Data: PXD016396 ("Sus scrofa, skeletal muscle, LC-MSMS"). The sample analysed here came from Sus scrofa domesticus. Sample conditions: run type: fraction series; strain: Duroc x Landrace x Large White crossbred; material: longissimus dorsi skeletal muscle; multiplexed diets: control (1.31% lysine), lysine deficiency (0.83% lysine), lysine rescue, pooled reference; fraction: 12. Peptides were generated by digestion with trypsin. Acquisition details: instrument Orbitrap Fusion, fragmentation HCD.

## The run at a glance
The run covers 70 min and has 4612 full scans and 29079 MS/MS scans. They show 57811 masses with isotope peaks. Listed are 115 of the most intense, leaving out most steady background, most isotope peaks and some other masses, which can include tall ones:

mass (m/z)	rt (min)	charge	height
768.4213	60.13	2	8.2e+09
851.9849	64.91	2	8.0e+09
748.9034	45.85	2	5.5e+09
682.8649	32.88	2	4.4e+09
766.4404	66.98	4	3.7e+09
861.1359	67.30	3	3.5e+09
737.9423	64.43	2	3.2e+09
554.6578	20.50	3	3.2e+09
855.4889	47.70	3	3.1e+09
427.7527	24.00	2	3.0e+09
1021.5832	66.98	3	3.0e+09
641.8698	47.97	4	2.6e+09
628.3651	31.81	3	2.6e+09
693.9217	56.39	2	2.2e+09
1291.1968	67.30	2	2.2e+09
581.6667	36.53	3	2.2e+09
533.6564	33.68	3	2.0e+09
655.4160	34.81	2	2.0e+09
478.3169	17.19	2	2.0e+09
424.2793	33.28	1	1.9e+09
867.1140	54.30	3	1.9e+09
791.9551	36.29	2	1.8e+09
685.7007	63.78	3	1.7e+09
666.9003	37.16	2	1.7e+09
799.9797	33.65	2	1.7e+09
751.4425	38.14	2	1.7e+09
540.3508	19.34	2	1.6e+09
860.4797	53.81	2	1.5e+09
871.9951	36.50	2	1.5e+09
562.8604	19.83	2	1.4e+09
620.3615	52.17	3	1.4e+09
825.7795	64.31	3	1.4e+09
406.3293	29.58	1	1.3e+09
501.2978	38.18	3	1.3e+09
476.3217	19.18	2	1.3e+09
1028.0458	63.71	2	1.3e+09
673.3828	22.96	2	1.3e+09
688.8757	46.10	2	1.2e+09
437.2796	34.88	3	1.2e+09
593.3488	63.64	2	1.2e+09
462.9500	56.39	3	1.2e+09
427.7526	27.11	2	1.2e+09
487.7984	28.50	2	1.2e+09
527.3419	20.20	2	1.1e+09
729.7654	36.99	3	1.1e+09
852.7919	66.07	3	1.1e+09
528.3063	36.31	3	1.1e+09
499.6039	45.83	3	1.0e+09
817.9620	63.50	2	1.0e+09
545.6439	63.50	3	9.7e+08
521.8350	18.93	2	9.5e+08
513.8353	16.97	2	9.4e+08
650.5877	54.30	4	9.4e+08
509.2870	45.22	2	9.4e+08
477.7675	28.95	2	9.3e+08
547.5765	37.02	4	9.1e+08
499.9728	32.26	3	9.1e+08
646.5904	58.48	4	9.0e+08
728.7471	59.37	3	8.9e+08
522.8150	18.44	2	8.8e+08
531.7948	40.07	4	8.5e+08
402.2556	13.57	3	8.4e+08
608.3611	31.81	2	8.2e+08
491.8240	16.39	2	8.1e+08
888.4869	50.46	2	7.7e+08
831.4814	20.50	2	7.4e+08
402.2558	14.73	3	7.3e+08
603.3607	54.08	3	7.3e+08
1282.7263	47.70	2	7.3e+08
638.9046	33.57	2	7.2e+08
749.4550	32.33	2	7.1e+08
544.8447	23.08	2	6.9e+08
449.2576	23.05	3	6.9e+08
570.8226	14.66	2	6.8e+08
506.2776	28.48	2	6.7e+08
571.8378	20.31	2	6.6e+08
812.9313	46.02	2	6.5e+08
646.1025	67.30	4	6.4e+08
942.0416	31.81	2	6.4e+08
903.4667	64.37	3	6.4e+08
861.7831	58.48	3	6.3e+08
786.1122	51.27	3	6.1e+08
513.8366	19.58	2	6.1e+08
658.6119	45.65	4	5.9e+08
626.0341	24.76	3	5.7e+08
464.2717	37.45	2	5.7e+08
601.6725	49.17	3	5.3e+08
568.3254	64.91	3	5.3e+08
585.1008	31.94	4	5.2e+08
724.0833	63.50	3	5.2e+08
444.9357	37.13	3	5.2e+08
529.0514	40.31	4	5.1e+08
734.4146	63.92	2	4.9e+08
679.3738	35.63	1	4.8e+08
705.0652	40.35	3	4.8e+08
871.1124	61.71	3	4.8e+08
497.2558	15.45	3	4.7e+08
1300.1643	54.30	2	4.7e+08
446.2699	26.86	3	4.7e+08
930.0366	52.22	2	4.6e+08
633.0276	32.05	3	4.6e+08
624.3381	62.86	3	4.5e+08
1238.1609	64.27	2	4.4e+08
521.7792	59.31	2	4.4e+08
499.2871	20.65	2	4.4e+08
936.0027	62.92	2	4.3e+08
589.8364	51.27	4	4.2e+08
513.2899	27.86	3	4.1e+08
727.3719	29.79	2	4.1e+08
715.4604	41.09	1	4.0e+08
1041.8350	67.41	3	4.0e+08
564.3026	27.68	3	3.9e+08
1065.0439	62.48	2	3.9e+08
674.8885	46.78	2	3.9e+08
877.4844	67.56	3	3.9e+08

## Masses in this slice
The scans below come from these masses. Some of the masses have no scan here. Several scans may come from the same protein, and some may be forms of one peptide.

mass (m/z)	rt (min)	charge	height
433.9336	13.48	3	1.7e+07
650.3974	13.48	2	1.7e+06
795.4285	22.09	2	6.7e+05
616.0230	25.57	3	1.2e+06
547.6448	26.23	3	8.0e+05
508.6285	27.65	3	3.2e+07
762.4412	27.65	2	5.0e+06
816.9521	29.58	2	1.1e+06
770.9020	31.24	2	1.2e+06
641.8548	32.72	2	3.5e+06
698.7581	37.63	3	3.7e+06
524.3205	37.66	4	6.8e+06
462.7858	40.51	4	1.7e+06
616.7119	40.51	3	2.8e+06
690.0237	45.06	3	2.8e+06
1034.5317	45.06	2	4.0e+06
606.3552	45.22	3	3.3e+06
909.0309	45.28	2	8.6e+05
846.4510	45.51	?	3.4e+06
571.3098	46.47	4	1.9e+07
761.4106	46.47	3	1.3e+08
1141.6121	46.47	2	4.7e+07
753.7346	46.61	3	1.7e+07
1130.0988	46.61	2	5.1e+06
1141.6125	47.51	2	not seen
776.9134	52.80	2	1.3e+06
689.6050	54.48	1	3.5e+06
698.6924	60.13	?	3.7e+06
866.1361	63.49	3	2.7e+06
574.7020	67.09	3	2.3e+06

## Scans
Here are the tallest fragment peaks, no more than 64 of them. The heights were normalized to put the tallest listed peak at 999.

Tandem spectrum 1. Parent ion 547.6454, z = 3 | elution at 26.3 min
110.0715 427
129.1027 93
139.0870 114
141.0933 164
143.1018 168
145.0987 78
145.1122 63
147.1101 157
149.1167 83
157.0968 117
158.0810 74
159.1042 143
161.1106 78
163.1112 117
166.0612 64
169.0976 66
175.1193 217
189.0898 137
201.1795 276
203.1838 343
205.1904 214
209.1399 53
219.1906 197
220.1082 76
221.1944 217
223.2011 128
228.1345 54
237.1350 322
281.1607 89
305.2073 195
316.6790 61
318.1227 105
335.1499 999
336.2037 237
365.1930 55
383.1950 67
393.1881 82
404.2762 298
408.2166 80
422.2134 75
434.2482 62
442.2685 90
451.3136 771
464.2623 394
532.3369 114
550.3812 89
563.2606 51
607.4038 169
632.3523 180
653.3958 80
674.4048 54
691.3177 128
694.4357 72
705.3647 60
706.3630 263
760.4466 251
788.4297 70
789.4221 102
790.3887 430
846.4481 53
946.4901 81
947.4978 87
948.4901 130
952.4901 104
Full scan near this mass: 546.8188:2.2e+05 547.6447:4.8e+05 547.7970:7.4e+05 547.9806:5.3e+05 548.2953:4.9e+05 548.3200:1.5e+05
Fragment matches:
mz,ion
110.0715,imm(H)
209.1399,a2
237.1350,b2
281.1607,b5 2+
316.6790,b6 2+
336.2037,b3
365.1930,internal-HVQ
383.1950,internal-PAVD
451.3136,y1
464.2623,b4
550.3812,y2
607.4038,y3
632.3523,b6
694.4357,y4
846.4481,b8
947.4978,b9
Putative peptide: VHVQPAVDTSGVK[+304.2054] [near certain]
From: Filamin C (FLNC, A0A8D0QL10)

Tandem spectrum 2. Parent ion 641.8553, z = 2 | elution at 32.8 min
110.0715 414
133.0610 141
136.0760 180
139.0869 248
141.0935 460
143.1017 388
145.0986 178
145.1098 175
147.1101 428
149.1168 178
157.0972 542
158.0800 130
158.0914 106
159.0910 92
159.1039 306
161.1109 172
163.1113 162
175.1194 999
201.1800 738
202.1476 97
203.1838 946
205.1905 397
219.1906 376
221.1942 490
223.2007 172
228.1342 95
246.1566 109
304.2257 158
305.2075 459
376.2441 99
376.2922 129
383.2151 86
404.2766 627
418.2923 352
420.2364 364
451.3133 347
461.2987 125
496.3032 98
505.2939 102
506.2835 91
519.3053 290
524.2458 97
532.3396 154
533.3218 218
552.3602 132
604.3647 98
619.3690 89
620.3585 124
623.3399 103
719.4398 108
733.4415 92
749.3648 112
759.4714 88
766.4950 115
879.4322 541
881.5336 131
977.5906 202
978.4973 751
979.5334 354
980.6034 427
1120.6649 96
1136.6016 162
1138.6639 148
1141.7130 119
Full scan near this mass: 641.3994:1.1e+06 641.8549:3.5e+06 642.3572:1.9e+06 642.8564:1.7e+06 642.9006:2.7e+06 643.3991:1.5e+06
Fragment matches:
mz,ion
136.0760,imm(Y)
158.0914,y1-NH3
175.1194,y1
376.2922,a1
404.2766,b1
461.2987,b2
524.2458,y4
532.3396,b3
759.4714,b5
879.4322,y8
Putative peptide: [+304.2054]-VGAVQYADR [near certain]
From: Collagen type VI alpha 6 chain (COL6A6, A0A4X1UYQ5)

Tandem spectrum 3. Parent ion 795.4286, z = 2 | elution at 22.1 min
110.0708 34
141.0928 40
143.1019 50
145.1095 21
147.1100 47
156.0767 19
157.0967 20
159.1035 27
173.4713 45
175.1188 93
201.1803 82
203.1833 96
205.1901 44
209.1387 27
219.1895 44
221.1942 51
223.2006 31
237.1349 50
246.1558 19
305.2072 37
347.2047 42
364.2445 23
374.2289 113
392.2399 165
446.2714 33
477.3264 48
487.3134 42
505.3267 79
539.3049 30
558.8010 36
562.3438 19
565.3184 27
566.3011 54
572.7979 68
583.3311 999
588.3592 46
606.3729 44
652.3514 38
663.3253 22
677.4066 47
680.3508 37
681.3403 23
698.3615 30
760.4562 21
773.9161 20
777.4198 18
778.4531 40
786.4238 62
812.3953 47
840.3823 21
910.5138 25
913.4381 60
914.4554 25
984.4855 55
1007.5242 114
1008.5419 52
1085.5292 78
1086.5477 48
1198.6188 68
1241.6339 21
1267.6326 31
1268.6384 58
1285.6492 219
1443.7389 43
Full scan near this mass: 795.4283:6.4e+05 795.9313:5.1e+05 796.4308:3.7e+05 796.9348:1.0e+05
Fragment matches:
mz,ion
110.0708,imm(H)
175.1188,y1
209.1387,internal-HV-CO
237.1349,internal-HV
246.1558,y2
347.2047,y3
364.2445,a1
392.2399,b1
446.2714,y4
477.3264,a2
487.3134,b2-H2O
505.3267,b2
565.3184,y5-H2O
566.3011,y5-NH3
572.7979,b9 2+
583.3311,y5
588.3592,b3-H2O
606.3729,b3
677.4066,b4
680.3508,y6-H2O
681.3403,y6-NH3
698.3615,y6
760.4562,b5-H2O
778.4531,b5
786.4238,precursor-H2O 2+
812.3953,y8
913.4381,y9
984.4855,y10
1007.5242,b8
1085.5292,y11
1198.6188,y12
Putative peptide: [+304.2054]-SLTATGGN[+0.9840]HVTAR [near certain]
From: Filamin C (FLNC, A0A8D0QL10)

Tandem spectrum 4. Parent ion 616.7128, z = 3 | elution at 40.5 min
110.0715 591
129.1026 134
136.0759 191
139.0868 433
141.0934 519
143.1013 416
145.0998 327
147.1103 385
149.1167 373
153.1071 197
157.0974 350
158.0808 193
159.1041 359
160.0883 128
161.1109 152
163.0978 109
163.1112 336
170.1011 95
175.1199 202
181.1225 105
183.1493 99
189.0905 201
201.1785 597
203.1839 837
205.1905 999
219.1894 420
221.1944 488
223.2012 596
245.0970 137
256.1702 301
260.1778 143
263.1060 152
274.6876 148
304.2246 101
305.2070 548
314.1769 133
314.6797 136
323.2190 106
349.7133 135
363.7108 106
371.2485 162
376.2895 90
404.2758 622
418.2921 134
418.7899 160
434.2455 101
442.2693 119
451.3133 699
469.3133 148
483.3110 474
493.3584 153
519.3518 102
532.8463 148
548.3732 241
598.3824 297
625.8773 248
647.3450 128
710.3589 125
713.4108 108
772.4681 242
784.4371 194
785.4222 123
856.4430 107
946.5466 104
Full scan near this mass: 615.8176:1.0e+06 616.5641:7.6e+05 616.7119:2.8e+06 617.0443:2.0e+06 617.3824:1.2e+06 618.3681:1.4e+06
Fragment matches:
mz,ion
376.2895,a1
404.2758,b1
418.7899,b2 2+
451.3133,y1
483.3110,b3 2+
532.8463,b4 2+
598.3824,y2
625.8773,b6 2+
713.4108,y3
784.4371,y4
Putative peptide: [+304.2054]-VK[+304.2054]EVADFK[+304.2054] [near certain]
From: Filamin C (FLNC, A0A8D0QL10)

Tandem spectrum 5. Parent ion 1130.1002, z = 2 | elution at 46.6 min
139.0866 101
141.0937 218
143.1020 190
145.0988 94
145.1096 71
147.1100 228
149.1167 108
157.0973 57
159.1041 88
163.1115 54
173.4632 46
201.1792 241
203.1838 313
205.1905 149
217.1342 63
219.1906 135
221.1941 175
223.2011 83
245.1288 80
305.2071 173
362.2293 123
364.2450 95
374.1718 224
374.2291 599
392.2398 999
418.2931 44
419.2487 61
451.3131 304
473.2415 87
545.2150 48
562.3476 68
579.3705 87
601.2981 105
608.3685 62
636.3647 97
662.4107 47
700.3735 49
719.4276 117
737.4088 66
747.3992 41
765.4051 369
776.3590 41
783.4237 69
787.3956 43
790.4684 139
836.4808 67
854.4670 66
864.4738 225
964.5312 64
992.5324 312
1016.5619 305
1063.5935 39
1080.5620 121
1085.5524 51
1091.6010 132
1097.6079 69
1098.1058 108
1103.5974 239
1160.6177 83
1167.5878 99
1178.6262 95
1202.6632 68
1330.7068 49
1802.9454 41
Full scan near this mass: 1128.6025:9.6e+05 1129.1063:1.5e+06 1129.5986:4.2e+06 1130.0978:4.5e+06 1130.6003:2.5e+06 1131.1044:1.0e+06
Fragment matches:
mz,ion
364.2450,a1
374.1718,internal-PFE
392.2398,b1
451.3131,y1
562.3476,y2-NH3
579.3705,y2
601.2981,internal-PFEVQ
608.3685,a3
636.3647,b3
662.4107,y3-CH4SO
719.4276,y4-CH4SO
737.4088,a4
747.3992,y11 2+
765.4051,b4
783.4237,y4
790.4684,y5-CH4SO
836.4808,a5
854.4670,y5
864.4738,b5
964.5312,a6
992.5324,b6
1016.5619,y7-CH4SO
1080.5620,y7
1091.6010,b7
1103.5974,y8-CH4SO
1160.6177,b8-H2O
1167.5878,y8
1178.6262,b8
1202.6632,y9-CH4SO
1802.9454,y14-CH4SO
Putative peptide: [+304.2054]-SPFEVQVSPEAGM[+15.9949]QK[+304.2054] isolated at M+1 [near certain]
From: Filamin C (FLNC, A0A8D0QL10)

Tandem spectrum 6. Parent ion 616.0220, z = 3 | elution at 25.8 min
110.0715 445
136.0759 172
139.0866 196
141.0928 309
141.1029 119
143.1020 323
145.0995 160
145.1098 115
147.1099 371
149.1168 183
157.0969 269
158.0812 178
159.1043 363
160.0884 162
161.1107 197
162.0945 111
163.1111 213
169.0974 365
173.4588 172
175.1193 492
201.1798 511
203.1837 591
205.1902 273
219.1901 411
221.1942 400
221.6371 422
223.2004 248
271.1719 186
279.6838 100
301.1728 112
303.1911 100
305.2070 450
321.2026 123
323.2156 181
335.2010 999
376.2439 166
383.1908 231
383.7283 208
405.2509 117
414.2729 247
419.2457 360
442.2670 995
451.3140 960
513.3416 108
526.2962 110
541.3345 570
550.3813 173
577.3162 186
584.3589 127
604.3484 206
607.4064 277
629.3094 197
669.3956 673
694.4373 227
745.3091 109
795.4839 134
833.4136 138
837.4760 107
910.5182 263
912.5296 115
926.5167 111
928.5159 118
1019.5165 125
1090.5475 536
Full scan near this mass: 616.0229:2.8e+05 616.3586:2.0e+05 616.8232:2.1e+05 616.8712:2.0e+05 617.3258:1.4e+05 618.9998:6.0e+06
Against scan 1, this peptide measures about 205.13 Da heavier. Recurring here: scan 1's y1, y2, y3 and y4. Shifted by that mass, divided by the ion's charge: that scan's b2 to 442.2670 (b1 here), b3 to 541.3345 (b2 here), b4 to 669.3956 (b3 here), b5 2+ to 383.7283 (b4 2+ here), b6 to 837.4760 (b5 here).
Fragment matches:
mz,ion
110.0715,imm(H)
141.1029,internal-PA-CO
157.0969,internal-GV
169.0974,internal-PA
221.6371,b1 2+
271.1719,b2 2+
335.2010,b3 2+
383.1908,internal-PAVD
383.7283,b4 2+
414.2729,a1
419.2457,b5 2+
442.2670,b1
451.3140,y1
513.3416,a2
526.2962,b7 2+
541.3345,b2
550.3813,y2
607.4064,y3
669.3956,b3
694.4373,y4
795.4839,y5
837.4760,b5
910.5182,y6
Putative peptide: [+304.2054]-HVQPAVDTSGVK[+304.2054] [near certain]
From: Filamin C (FLNC, A0A8D0QL10)

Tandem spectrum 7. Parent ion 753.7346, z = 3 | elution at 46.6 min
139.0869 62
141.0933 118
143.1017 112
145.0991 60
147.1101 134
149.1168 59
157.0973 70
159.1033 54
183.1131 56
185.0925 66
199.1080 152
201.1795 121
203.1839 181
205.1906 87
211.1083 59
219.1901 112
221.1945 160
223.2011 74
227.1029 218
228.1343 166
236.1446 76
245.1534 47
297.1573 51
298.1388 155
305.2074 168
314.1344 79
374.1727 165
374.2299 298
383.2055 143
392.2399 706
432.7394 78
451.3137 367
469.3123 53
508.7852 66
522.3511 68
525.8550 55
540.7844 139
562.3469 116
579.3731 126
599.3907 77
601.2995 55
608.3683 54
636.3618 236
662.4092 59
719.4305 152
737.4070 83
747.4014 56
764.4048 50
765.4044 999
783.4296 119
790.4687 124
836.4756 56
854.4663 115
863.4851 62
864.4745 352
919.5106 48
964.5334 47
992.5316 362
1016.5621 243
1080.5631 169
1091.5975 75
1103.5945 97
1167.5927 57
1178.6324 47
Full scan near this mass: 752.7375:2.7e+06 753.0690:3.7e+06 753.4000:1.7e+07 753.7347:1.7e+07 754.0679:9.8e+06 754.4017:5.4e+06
Fragment matches:
mz,ion
157.0973,internal-SP-CO
185.0925,internal-SP
199.1080,internal-PE-CO
227.1029,internal-PE
228.1343,internal-VQ
298.1388,internal-PEA
314.1344,internal-SPE
392.2399,b1
451.3137,y1
508.7852,y7-CH4SO 2+
540.7844,y7 2+
562.3469,y2-NH3
579.3731,y2
601.2995,internal-PFEVQ
608.3683,a3
636.3618,b3
662.4092,y3-CH4SO
719.4305,y4-CH4SO
737.4070,a4
747.4014,y11 2+
765.4044,b4
783.4296,y4
790.4687,y5-CH4SO
836.4756,a5
854.4663,y5
864.4745,b5
919.5106,y6-CH4SO
964.5334,a6
992.5316,b6
1016.5621,y7-CH4SO
1080.5631,y7
1091.5975,b7
1103.5945,y8-CH4SO
1167.5927,y8
1178.6324,b8
Putative peptide: [+304.2054]-SPFEVQVSPEAGM[+15.9949]QK[+304.2054] isolated at M+1 [near certain]
From: Filamin C (FLNC, A0A8D0QL10)

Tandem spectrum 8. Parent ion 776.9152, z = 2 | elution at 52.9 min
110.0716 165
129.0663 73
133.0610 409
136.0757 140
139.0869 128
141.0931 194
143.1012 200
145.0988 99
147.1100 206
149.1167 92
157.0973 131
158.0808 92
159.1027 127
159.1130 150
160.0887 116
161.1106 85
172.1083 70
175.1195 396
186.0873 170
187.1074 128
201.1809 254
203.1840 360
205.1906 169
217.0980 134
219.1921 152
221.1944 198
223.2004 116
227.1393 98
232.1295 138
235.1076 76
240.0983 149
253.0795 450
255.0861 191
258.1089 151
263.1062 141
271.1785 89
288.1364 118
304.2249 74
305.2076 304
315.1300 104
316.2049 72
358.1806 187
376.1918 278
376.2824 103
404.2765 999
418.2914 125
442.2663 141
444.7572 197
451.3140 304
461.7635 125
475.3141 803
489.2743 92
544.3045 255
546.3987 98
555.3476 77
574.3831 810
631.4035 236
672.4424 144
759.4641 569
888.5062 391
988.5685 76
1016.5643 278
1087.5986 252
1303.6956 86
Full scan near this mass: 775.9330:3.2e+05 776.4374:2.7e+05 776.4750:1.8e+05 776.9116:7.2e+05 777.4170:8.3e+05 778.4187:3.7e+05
Fragment matches:
mz,ion
133.0610,y1
232.1295,y2
315.1300,internal-GQE
376.2824,a1
404.2765,b1
475.3141,b2
574.3831,b3
631.4035,b4
759.4641,b5
888.5062,b6
988.5685,a7
1016.5643,b7
1087.5986,b8
1303.6956,b10-H2O
Putative peptide: [+304.2054]-VAVGQEQAFSVN [near certain]
From: Filamin C (FLNC, A0A8D0QL10)

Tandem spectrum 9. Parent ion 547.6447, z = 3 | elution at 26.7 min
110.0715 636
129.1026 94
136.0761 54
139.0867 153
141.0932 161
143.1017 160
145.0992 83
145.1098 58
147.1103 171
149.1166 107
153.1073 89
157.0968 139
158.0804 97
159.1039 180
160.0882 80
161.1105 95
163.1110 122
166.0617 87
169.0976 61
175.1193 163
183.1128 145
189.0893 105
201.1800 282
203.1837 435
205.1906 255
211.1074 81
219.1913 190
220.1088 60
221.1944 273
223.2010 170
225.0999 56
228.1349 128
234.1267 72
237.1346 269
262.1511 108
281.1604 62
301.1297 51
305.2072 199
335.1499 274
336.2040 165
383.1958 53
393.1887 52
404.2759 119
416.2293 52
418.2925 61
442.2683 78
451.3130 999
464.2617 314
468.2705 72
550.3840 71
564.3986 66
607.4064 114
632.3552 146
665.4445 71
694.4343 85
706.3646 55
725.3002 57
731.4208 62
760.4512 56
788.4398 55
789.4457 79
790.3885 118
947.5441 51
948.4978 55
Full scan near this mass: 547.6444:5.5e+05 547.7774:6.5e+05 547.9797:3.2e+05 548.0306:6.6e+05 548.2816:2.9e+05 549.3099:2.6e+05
Same precursor as scan 1 and at about the same time. Recurring here: that scan's b3, b4, b5 2+, b6, y1, y2, y3 and y4.
Fragment matches:
mz,ion
110.0715,imm(H)
237.1346,b2
281.1604,b5 2+
336.2040,b3
451.3130,y1
464.2617,b4
550.3840,y2
607.4064,y3
632.3552,b6
694.4343,y4
731.4208,b7
Putative peptide: VHVQPAVDTSGVK[+304.2054] [near certain]
From: Filamin C (FLNC, A0A8D0QL10)

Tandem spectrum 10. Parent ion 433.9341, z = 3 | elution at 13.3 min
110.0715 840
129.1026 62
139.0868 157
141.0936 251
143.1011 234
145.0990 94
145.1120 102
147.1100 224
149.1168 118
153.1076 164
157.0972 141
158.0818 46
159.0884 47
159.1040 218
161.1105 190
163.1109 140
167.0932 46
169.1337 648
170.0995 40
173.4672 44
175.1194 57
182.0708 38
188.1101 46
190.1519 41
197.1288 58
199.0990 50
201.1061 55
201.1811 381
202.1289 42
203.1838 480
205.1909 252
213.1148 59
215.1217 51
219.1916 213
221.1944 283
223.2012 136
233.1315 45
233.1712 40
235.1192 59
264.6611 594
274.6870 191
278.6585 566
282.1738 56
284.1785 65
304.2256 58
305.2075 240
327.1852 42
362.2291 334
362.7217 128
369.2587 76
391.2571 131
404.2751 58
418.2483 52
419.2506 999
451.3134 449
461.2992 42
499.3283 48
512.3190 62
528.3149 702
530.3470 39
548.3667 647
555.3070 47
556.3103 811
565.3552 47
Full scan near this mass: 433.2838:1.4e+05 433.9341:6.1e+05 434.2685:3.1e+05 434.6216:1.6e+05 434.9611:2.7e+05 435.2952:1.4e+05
Fragment matches:
mz,ion
110.0715,imm(H)
169.1337,internal-PV-CO
197.1288,internal-PV
235.1192,internal-HP
274.6870,y2 2+
278.6585,b3 2+
305.2075,cleaved tag
327.1852,b4 2+
362.2291,b1
391.2571,a2
419.2506,b2
451.3134,y1
528.3149,a3
548.3667,y2
556.3103,b3
Putative peptide: [+304.2054]-GGHPVPK[+304.2054] [very likely]
From: Filamin C (FLNC, A0A8D0QL10)

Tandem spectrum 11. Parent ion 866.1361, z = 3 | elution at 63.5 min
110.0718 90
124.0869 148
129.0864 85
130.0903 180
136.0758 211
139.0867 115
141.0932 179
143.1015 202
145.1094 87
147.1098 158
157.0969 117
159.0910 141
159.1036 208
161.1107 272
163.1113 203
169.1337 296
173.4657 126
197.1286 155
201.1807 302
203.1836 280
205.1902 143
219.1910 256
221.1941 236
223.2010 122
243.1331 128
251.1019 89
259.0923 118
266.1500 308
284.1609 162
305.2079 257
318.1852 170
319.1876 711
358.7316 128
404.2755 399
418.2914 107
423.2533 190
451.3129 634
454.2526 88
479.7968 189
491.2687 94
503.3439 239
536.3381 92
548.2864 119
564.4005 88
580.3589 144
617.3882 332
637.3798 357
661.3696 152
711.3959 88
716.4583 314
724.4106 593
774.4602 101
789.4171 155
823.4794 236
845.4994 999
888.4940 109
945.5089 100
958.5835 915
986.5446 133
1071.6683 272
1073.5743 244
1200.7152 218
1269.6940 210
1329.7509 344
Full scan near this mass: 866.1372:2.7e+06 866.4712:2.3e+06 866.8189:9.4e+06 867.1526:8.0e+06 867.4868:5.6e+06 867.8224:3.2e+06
Fragment matches:
mz,ion
451.3129,y1
564.4005,y2
789.4171,b5
888.4940,b6
945.5089,b7
Putative peptide: [+304.2054]-C[+57.0215]APGVVGPAEADIDFDIIK[+304.2054] isolated at M+1 [likely]
From: Filamin C (FLNC, A0A8D0QL10), if the peptide is right

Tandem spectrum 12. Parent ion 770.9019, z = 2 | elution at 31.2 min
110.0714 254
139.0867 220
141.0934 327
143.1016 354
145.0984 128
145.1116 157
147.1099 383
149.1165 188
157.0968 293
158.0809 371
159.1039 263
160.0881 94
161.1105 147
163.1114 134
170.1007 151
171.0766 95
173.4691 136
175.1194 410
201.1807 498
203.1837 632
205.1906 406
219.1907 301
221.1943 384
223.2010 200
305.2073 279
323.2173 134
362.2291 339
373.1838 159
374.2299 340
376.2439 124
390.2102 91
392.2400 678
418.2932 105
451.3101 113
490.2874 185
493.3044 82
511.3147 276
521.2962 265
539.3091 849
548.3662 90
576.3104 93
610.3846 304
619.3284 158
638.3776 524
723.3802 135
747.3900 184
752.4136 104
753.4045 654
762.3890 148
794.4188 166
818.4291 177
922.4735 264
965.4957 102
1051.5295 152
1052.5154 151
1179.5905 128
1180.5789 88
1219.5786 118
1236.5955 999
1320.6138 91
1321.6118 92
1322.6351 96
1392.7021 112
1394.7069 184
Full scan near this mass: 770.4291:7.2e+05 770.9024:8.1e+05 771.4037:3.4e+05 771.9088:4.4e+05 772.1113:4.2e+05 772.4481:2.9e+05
Fragment matches:
mz,ion
175.1194,y1
362.2291,b1
373.1838,y3-NH3
390.2102,y3
490.2874,b2
576.3104,y5
619.3284,b3
723.3802,y6
747.3900,b4
762.3890,precursor-NH3 2+
794.4188,y7
818.4291,b5
922.4735,y8
965.4957,b6
1051.5295,y9
1052.5154,b7
1179.5905,y10
Putative peptide: [+304.2054]-GQEQAFSVNTR [near certain]
From: Filamin C (FLNC, A0A8D0QL10)

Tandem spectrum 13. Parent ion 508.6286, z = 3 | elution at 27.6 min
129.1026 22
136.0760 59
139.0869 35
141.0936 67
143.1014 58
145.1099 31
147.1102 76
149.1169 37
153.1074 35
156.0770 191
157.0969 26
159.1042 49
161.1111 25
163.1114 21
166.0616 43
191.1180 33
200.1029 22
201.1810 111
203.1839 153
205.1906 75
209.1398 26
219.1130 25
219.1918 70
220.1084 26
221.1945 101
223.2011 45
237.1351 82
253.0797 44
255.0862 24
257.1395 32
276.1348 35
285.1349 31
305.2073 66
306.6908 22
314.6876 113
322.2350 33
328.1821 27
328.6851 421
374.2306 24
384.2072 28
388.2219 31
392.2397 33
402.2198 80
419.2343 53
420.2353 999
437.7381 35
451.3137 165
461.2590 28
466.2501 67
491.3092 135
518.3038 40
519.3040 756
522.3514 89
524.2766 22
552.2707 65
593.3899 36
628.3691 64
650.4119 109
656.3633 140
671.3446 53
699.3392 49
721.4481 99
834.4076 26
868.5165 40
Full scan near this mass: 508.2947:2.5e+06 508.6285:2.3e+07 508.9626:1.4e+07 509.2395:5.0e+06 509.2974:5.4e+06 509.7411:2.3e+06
Fragment matches:
mz,ion
191.1180,internal-FA-CO
200.1029,internal-AGA
209.1398,internal-VH-CO
219.1130,internal-FA
237.1351,internal-VH
257.1395,internal-HF-CO
276.1348,internal-FAG
285.1349,internal-HF
328.6851,b3 2+
392.2397,a1
402.2198,b4 2+
420.2353,b1
437.7381,b5 2+
451.3137,y1
466.2501,b6 2+
491.3092,a2
519.3040,b2
522.3514,y2
593.3899,y3
628.3691,a3
650.4119,y4
656.3633,b3
721.4481,y5
868.5165,y6
Putative peptide: [+304.2054]-DVHFAGAAK[+304.2054] [near certain]
From: Filamin C (FLNC, A0A8D0QL10)

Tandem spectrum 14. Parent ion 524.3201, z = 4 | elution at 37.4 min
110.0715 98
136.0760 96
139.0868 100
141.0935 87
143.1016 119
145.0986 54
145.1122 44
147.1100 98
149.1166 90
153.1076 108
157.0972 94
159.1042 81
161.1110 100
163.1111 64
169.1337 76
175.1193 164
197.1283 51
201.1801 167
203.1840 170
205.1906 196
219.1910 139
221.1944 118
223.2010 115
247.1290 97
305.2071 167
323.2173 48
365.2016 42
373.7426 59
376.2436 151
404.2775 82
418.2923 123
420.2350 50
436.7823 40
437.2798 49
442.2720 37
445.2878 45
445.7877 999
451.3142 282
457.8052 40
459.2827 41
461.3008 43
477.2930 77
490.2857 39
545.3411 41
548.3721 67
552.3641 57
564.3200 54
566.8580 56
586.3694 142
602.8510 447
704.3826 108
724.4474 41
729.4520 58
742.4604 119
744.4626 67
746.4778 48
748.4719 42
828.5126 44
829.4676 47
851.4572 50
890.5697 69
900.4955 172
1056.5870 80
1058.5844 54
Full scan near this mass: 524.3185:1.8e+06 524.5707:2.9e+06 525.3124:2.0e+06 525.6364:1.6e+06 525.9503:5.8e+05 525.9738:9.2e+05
Fragment matches:
mz,ion
175.1193,y1
373.7426,b4 2+
376.2436,b1
436.7823,y5-H2O 2+
437.2798,y5-NH3 2+
445.7877,y5 2+
459.2827,b2-H2O
477.2930,b2
545.3411,b7 2+
602.8510,b8 2+
729.4520,b4-NH3
746.4778,b4
890.5697,y5
Putative peptide: [+304.2054]-ATIRPVFDPSK[+304.2054]VR [near certain]
From: Filamin C (FLNC, A0A8D0QL10)

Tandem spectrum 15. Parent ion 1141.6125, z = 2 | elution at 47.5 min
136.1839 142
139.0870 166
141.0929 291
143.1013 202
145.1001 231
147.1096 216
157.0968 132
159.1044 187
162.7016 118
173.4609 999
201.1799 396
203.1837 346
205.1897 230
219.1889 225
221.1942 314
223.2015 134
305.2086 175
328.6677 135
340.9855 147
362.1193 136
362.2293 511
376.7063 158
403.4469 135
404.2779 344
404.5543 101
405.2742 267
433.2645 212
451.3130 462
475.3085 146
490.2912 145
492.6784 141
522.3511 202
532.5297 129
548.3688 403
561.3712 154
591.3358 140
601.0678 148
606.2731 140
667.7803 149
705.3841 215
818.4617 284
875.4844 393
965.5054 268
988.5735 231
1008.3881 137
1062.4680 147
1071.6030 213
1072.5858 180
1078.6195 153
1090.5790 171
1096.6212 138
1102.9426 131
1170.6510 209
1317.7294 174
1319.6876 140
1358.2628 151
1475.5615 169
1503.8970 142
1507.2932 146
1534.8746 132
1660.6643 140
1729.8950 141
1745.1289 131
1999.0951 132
Fragment matches:
mz,ion
305.2086,cleaved tag
362.2293,b1
405.2742,a2
433.2645,b2
451.3130,y1
490.2912,b3
522.3511,y2
591.3358,b4
705.3841,b6
818.4617,b7
875.4844,b8
965.5054,y6
988.5735,b9
1071.6030,b10-H2O
1170.6510,b11-H2O
1317.7294,b12
Putative peptide: [+304.2054]-GAGTGGLGLTVEGPC[+57.0215]EAK[+304.2054] [near certain]
From: Filamin C (FLNC, A0A8D0QL10)

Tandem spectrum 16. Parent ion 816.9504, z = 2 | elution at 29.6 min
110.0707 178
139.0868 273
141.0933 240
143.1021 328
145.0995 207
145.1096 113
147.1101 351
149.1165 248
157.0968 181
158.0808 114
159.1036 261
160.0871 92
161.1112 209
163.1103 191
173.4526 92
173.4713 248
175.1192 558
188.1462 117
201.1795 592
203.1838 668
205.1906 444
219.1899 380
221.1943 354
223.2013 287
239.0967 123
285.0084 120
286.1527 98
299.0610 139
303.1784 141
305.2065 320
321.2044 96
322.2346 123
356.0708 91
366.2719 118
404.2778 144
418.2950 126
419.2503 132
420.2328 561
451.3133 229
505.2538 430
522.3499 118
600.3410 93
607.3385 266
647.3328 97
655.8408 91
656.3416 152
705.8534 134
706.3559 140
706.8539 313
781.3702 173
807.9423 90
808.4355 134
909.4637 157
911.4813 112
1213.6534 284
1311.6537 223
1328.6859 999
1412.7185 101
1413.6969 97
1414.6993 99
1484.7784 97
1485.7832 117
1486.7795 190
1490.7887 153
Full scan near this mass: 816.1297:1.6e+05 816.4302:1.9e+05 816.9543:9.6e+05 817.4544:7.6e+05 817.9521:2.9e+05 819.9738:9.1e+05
Fragment matches:
mz,ion
175.1192,y1
286.1527,y2-NH3
303.1784,y2
420.2328,b1
505.2538,y4
600.3410,b5 2+
607.3385,y7 2+
781.3702,y6
807.9423,precursor-H2O 2+
808.4355,precursor-NH3 2+
1213.6534,y7
Putative peptide: [+304.2054]-DK[+304.2054]FEAMQR [near certain]
From: Nexilin (NEXN, A0A4X1UPZ9)

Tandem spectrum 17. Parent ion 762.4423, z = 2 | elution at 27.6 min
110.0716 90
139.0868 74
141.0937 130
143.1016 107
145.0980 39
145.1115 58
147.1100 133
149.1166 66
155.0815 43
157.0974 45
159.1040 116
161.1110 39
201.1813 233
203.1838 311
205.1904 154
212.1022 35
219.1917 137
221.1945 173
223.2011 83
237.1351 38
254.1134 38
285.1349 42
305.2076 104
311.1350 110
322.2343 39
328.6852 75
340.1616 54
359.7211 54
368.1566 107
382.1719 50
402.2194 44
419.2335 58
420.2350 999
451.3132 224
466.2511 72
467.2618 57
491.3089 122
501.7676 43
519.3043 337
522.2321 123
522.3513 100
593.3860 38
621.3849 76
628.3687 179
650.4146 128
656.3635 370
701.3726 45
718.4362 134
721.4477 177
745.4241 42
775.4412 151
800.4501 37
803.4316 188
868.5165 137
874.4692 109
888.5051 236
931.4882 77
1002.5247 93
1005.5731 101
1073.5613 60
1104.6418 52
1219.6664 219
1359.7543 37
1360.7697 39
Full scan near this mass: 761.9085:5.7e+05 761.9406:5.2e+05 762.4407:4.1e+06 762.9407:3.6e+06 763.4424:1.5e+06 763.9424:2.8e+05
The same neutral mass as scan 13, in a different charge state and at about the same time. Recurring here: scan 13's b4 2+, b6 2+, y1, y2, y3, y4, y5 and y6.
Fragment matches:
mz,ion
110.0716,imm(H)
237.1351,internal-VH
285.1349,internal-HF
402.2194,b4 2+
420.2350,b1
451.3132,y1
466.2511,b6 2+
491.3089,a2
501.7676,b7 2+
519.3043,b2
522.3513,y2
593.3860,y3
628.3687,a3
650.4146,y4
656.3635,b3
721.4477,y5
775.4412,a4
803.4316,b4
868.5165,y6
874.4692,b5
931.4882,b6
1002.5247,b7
1005.5731,y7
1073.5613,b8
1104.6418,y8
Putative peptide: [+304.2054]-DVHFAGAAK[+304.2054] [near certain]
From: Filamin C (FLNC, A0A8D0QL10)

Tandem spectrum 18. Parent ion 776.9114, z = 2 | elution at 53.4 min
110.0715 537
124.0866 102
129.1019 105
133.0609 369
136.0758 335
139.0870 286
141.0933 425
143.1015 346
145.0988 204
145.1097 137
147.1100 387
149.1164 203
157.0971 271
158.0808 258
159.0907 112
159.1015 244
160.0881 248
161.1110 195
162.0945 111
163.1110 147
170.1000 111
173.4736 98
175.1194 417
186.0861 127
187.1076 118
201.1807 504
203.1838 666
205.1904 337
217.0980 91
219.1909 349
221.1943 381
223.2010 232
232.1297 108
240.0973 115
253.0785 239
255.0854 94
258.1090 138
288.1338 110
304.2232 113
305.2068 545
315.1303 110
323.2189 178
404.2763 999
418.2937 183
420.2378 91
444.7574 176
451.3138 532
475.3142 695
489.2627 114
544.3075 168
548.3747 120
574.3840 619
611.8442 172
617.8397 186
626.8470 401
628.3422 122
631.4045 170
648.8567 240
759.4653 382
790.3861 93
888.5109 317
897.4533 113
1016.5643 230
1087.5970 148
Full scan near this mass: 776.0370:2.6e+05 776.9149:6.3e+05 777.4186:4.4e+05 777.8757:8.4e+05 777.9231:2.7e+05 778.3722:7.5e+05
The same precursor as scan 8 and at about the same time. Recurring here: scan 8's b3, b4, b5, b6, b7, b8, y1 and y2.
Fragment matches:
mz,ion
133.0609,y1
232.1297,y2
315.1303,internal-GQE
404.2763,b1
475.3142,b2
574.3840,b3
631.4045,b4
759.4653,b5
888.5109,b6
1016.5643,b7
1087.5970,b8
Putative peptide: [+304.2054]-VAVGQEQAFSVN [near certain]
From: Filamin C (FLNC, A0A8D0QL10)

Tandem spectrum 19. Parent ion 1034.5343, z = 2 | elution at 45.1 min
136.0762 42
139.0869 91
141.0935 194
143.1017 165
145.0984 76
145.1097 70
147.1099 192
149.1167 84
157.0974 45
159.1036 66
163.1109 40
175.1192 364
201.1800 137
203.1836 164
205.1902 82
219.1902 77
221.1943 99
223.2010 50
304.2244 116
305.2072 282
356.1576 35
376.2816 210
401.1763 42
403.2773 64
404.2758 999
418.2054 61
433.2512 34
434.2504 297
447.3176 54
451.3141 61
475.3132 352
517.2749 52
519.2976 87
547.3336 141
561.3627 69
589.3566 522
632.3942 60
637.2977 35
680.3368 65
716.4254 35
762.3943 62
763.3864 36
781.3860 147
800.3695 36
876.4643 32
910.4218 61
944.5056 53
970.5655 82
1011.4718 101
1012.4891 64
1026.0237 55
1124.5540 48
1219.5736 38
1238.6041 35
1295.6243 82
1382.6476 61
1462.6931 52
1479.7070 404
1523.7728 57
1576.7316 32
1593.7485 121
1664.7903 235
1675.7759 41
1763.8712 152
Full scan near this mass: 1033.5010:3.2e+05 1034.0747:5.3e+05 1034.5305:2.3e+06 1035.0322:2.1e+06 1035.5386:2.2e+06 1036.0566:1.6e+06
Fragment matches:
mz,ion
136.0762,imm(Y)
175.1192,y1
356.1576,internal-NPSG
376.2816,a1
401.1763,y3-NH3
404.2758,b1
418.2054,y3
447.3176,a2
475.3132,b2
517.2749,y4
561.3627,a3
589.3566,b3
680.3368,y5
763.3864,y6-H2O
781.3860,y6
910.4218,y7
944.5056,b7
1011.4718,y8
1026.0237,precursor-NH3 2+
1124.5540,y9
1238.6041,y10
1295.6243,y11
1382.6476,y12
1462.6931,y13-NH3
1479.7070,y13
1576.7316,y14-NH3
1593.7485,y14
1664.7903,y15
Putative peptide: [+304.2054]-VANPSGNLTETYVQDR [near certain]
From: a variant or close relative of Filamin C (FLNC, A0A8D0QL10)

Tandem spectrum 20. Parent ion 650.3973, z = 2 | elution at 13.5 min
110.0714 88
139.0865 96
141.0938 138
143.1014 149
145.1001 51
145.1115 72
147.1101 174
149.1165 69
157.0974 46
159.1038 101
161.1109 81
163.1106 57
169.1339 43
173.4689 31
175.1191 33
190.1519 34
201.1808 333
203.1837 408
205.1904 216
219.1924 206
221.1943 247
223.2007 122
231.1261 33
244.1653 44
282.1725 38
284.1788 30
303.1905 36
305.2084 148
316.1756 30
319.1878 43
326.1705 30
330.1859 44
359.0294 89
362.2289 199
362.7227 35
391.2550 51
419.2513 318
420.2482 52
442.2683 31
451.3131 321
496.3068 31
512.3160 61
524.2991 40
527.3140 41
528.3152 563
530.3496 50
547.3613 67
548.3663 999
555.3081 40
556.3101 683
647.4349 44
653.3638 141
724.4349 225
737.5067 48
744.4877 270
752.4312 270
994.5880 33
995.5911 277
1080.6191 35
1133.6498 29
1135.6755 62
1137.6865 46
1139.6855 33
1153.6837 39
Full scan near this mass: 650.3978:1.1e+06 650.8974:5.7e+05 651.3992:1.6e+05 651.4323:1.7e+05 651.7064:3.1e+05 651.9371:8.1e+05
Same neutral mass as scan 10, in a different charge state and at about the same time. Shared peaks include that scan's b1, b2, b3, y1 and y2.
Fragment matches:
mz,ion
110.0714,imm(H)
305.2084,cleaved tag
362.2289,b1
391.2550,a2
419.2513,b2
451.3131,y1
528.3152,a3
548.3663,y2
556.3101,b3
647.4349,y3
653.3638,b4
724.4349,a5
744.4877,y4
752.4312,b5
Putative peptide: [+304.2054]-GGHPVPK[+304.2054] [near certain]
From: Filamin C (FLNC, A0A8D0QL10)

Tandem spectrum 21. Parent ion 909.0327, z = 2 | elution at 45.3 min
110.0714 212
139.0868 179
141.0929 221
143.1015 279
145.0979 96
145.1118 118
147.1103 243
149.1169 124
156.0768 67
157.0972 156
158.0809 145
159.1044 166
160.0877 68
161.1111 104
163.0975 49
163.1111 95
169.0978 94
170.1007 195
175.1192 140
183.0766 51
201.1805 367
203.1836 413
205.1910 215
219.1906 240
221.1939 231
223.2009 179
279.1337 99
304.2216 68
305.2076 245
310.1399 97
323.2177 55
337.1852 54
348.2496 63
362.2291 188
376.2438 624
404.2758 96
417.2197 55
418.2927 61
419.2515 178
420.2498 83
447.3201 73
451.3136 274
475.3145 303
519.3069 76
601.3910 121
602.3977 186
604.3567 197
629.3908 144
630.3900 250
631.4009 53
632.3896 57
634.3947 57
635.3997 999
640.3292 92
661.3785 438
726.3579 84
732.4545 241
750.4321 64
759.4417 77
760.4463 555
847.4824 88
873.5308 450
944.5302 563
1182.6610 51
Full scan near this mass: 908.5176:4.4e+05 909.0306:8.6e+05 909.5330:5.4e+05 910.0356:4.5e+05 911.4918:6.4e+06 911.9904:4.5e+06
Fragment matches:
mz,ion
310.1399,internal-PPD
348.2496,a1
376.2438,b1
447.3201,a2
451.3136,y1
475.3145,b2
604.3567,b3
635.3997,y3
661.3785,b4
732.4545,a5
750.4321,y4
760.4463,b5
847.4824,y5
873.5308,b6
944.5302,y6
1182.6610,b9
Putative peptide: [+304.2054]-AVEGVLPPDPSK[+304.2054] [near certain]
From: Filamin C (FLNC, A0A8D0QL10)

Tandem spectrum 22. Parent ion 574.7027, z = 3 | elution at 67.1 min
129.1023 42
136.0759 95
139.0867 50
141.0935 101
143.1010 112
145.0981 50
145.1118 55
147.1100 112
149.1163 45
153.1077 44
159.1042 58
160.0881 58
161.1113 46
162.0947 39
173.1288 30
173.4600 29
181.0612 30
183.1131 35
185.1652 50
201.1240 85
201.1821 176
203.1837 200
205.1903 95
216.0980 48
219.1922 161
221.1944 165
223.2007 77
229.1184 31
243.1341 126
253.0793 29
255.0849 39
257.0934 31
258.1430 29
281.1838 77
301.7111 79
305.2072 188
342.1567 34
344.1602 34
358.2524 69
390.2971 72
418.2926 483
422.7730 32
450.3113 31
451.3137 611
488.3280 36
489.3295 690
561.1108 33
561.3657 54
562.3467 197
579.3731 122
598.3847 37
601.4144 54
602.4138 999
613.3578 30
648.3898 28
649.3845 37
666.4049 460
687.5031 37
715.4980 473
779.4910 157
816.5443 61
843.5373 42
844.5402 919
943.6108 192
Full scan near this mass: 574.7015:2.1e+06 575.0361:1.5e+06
Fragment matches:
mz,ion
173.1288,internal-LS-CO
183.1131,internal-LS-H2O
201.1240,internal-LS
216.0980,internal-SQ
229.1184,internal-EV
243.1341,internal-LE
390.2971,a1
418.2926,b1
451.3137,y1
489.3295,b2
561.3657,y2-H2O
562.3467,y2-NH3
579.3731,y2
602.4138,b3
648.3898,y3-H2O
649.3845,y3-NH3
666.4049,y3
687.5031,a4
715.4980,b4
779.4910,y4
816.5443,a5
844.5402,b5
943.6108,b6
Putative peptide: [+304.2054]-IALLEVLSQK[+304.2054] [near certain]
From: Filamin C (FLNC, A0A8D0QL10)

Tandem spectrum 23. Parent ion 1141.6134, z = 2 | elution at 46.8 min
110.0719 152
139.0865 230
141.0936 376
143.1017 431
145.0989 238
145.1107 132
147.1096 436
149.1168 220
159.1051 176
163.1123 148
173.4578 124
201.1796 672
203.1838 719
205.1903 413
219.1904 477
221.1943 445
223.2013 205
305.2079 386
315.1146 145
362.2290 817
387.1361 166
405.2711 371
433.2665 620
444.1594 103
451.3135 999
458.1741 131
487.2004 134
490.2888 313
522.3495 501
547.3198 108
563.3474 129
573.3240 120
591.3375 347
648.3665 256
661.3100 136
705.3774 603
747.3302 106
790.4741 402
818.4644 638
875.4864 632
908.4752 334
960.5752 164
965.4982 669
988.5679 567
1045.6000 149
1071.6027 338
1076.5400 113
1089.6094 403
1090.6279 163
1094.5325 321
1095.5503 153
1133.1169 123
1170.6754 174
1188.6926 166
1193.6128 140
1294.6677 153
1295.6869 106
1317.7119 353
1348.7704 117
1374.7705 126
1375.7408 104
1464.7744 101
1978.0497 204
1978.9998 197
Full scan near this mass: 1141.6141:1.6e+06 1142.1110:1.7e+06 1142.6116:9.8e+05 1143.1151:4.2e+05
Same precursor as scan 15. Recurring here: scan 15's b6, b7, b8, b9, b12, y1, y2 and y6.
Fragment matches:
mz,ion
362.2290,b1
405.2711,a2
433.2665,b2
451.3135,y1
490.2888,b3
522.3495,y2
573.3240,b4-H2O
591.3375,b4
648.3665,b5
705.3774,b6
790.4741,a7
818.4644,b7
875.4864,b8
908.4752,y5
960.5752,a9
965.4982,y6
988.5679,b9
1071.6027,b10-H2O
1076.5400,y7-H2O
1089.6094,b10
1094.5325,y7
1133.1169,precursor-NH3 2+
1170.6754,b11-H2O
1188.6926,b11
1193.6128,y8
1294.6677,y9
1317.7119,b12
1374.7705,b13
1464.7744,y11
Putative peptide: [+304.2054]-GAGTGGLGLTVEGPC[+57.0215]EAK[+304.2054] [near certain]
From: Filamin C (FLNC, A0A8D0QL10)

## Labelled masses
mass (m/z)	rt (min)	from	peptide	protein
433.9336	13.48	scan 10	[+304.2054]-GGHPVPK[+304.2054]	FLNC
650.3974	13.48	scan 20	[+304.2054]-GGHPVPK[+304.2054]	FLNC
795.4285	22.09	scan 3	[+304.2054]-SLTATGGN[+0.9840]HVTAR	FLNC
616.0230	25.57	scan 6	[+304.2054]-HVQPAVDTSGVK[+304.2054]	FLNC
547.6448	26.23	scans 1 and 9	VHVQPAVDTSGVK[+304.2054]	FLNC
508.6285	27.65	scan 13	[+304.2054]-DVHFAGAAK[+304.2054]	FLNC
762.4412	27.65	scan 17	[+304.2054]-DVHFAGAAK[+304.2054]	FLNC
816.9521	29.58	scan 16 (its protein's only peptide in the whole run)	[+304.2054]-DK[+304.2054]FEAMQR	NEXN (rests on one peptide)
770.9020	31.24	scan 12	[+304.2054]-GQEQAFSVNTR	FLNC
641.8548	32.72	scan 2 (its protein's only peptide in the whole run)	[+304.2054]-VGAVQYADR	COL6A6 (rests on one peptide)
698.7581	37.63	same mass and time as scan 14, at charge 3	[+304.2054]-ATIRPVFDPSK[+304.2054]VR	FLNC
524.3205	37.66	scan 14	[+304.2054]-ATIRPVFDPSK[+304.2054]VR	FLNC
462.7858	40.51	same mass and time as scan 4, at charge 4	[+304.2054]-VK[+304.2054]EVADFK[+304.2054]	FLNC
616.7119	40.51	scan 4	[+304.2054]-VK[+304.2054]EVADFK[+304.2054]	FLNC
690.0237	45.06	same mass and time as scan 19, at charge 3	[+304.2054]-VANPSGNLTETYVQDR	a variant or close relative of FLNC
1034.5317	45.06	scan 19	[+304.2054]-VANPSGNLTETYVQDR	a variant or close relative of FLNC
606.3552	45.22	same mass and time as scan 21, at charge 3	[+304.2054]-AVEGVLPPDPSK[+304.2054]	FLNC
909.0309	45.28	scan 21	[+304.2054]-AVEGVLPPDPSK[+304.2054]	FLNC
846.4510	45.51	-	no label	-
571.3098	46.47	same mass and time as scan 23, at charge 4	[+304.2054]-GAGTGGLGLTVEGPC[+57.0215]EAK[+304.2054]	FLNC
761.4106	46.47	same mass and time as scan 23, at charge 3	[+304.2054]-GAGTGGLGLTVEGPC[+57.0215]EAK[+304.2054]	FLNC
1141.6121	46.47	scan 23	[+304.2054]-GAGTGGLGLTVEGPC[+57.0215]EAK[+304.2054]	FLNC
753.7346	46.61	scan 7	[+304.2054]-SPFEVQVSPEAGM[+15.9949]QK[+304.2054] isolated at M+1	FLNC
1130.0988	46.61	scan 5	[+304.2054]-SPFEVQVSPEAGM[+15.9949]QK[+304.2054] isolated at M+1	FLNC
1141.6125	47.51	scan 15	[+304.2054]-GAGTGGLGLTVEGPC[+57.0215]EAK[+304.2054]	FLNC
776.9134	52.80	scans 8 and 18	[+304.2054]-VAVGQEQAFSVN	FLNC
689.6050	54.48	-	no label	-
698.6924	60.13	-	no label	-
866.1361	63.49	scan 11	[+304.2054]-C[+57.0215]APGVVGPAEADIDFDIIK[+304.2054] isolated at M+1 (uncertain)	FLNC, if the peptide is right
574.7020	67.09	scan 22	[+304.2054]-IALLEVLSQK[+304.2054]	FLNC

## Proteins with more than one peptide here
- Scans 1, 3, 4, 5, 6, 7, 8, 9, 10, 12, 13, 14, 15, 17, 18, 19, 20, 21, 22 and 23: 14 peptides of Filamin C (FLNC, A0A8D0QL10) or of its close relatives. Scan 11 may belong here too.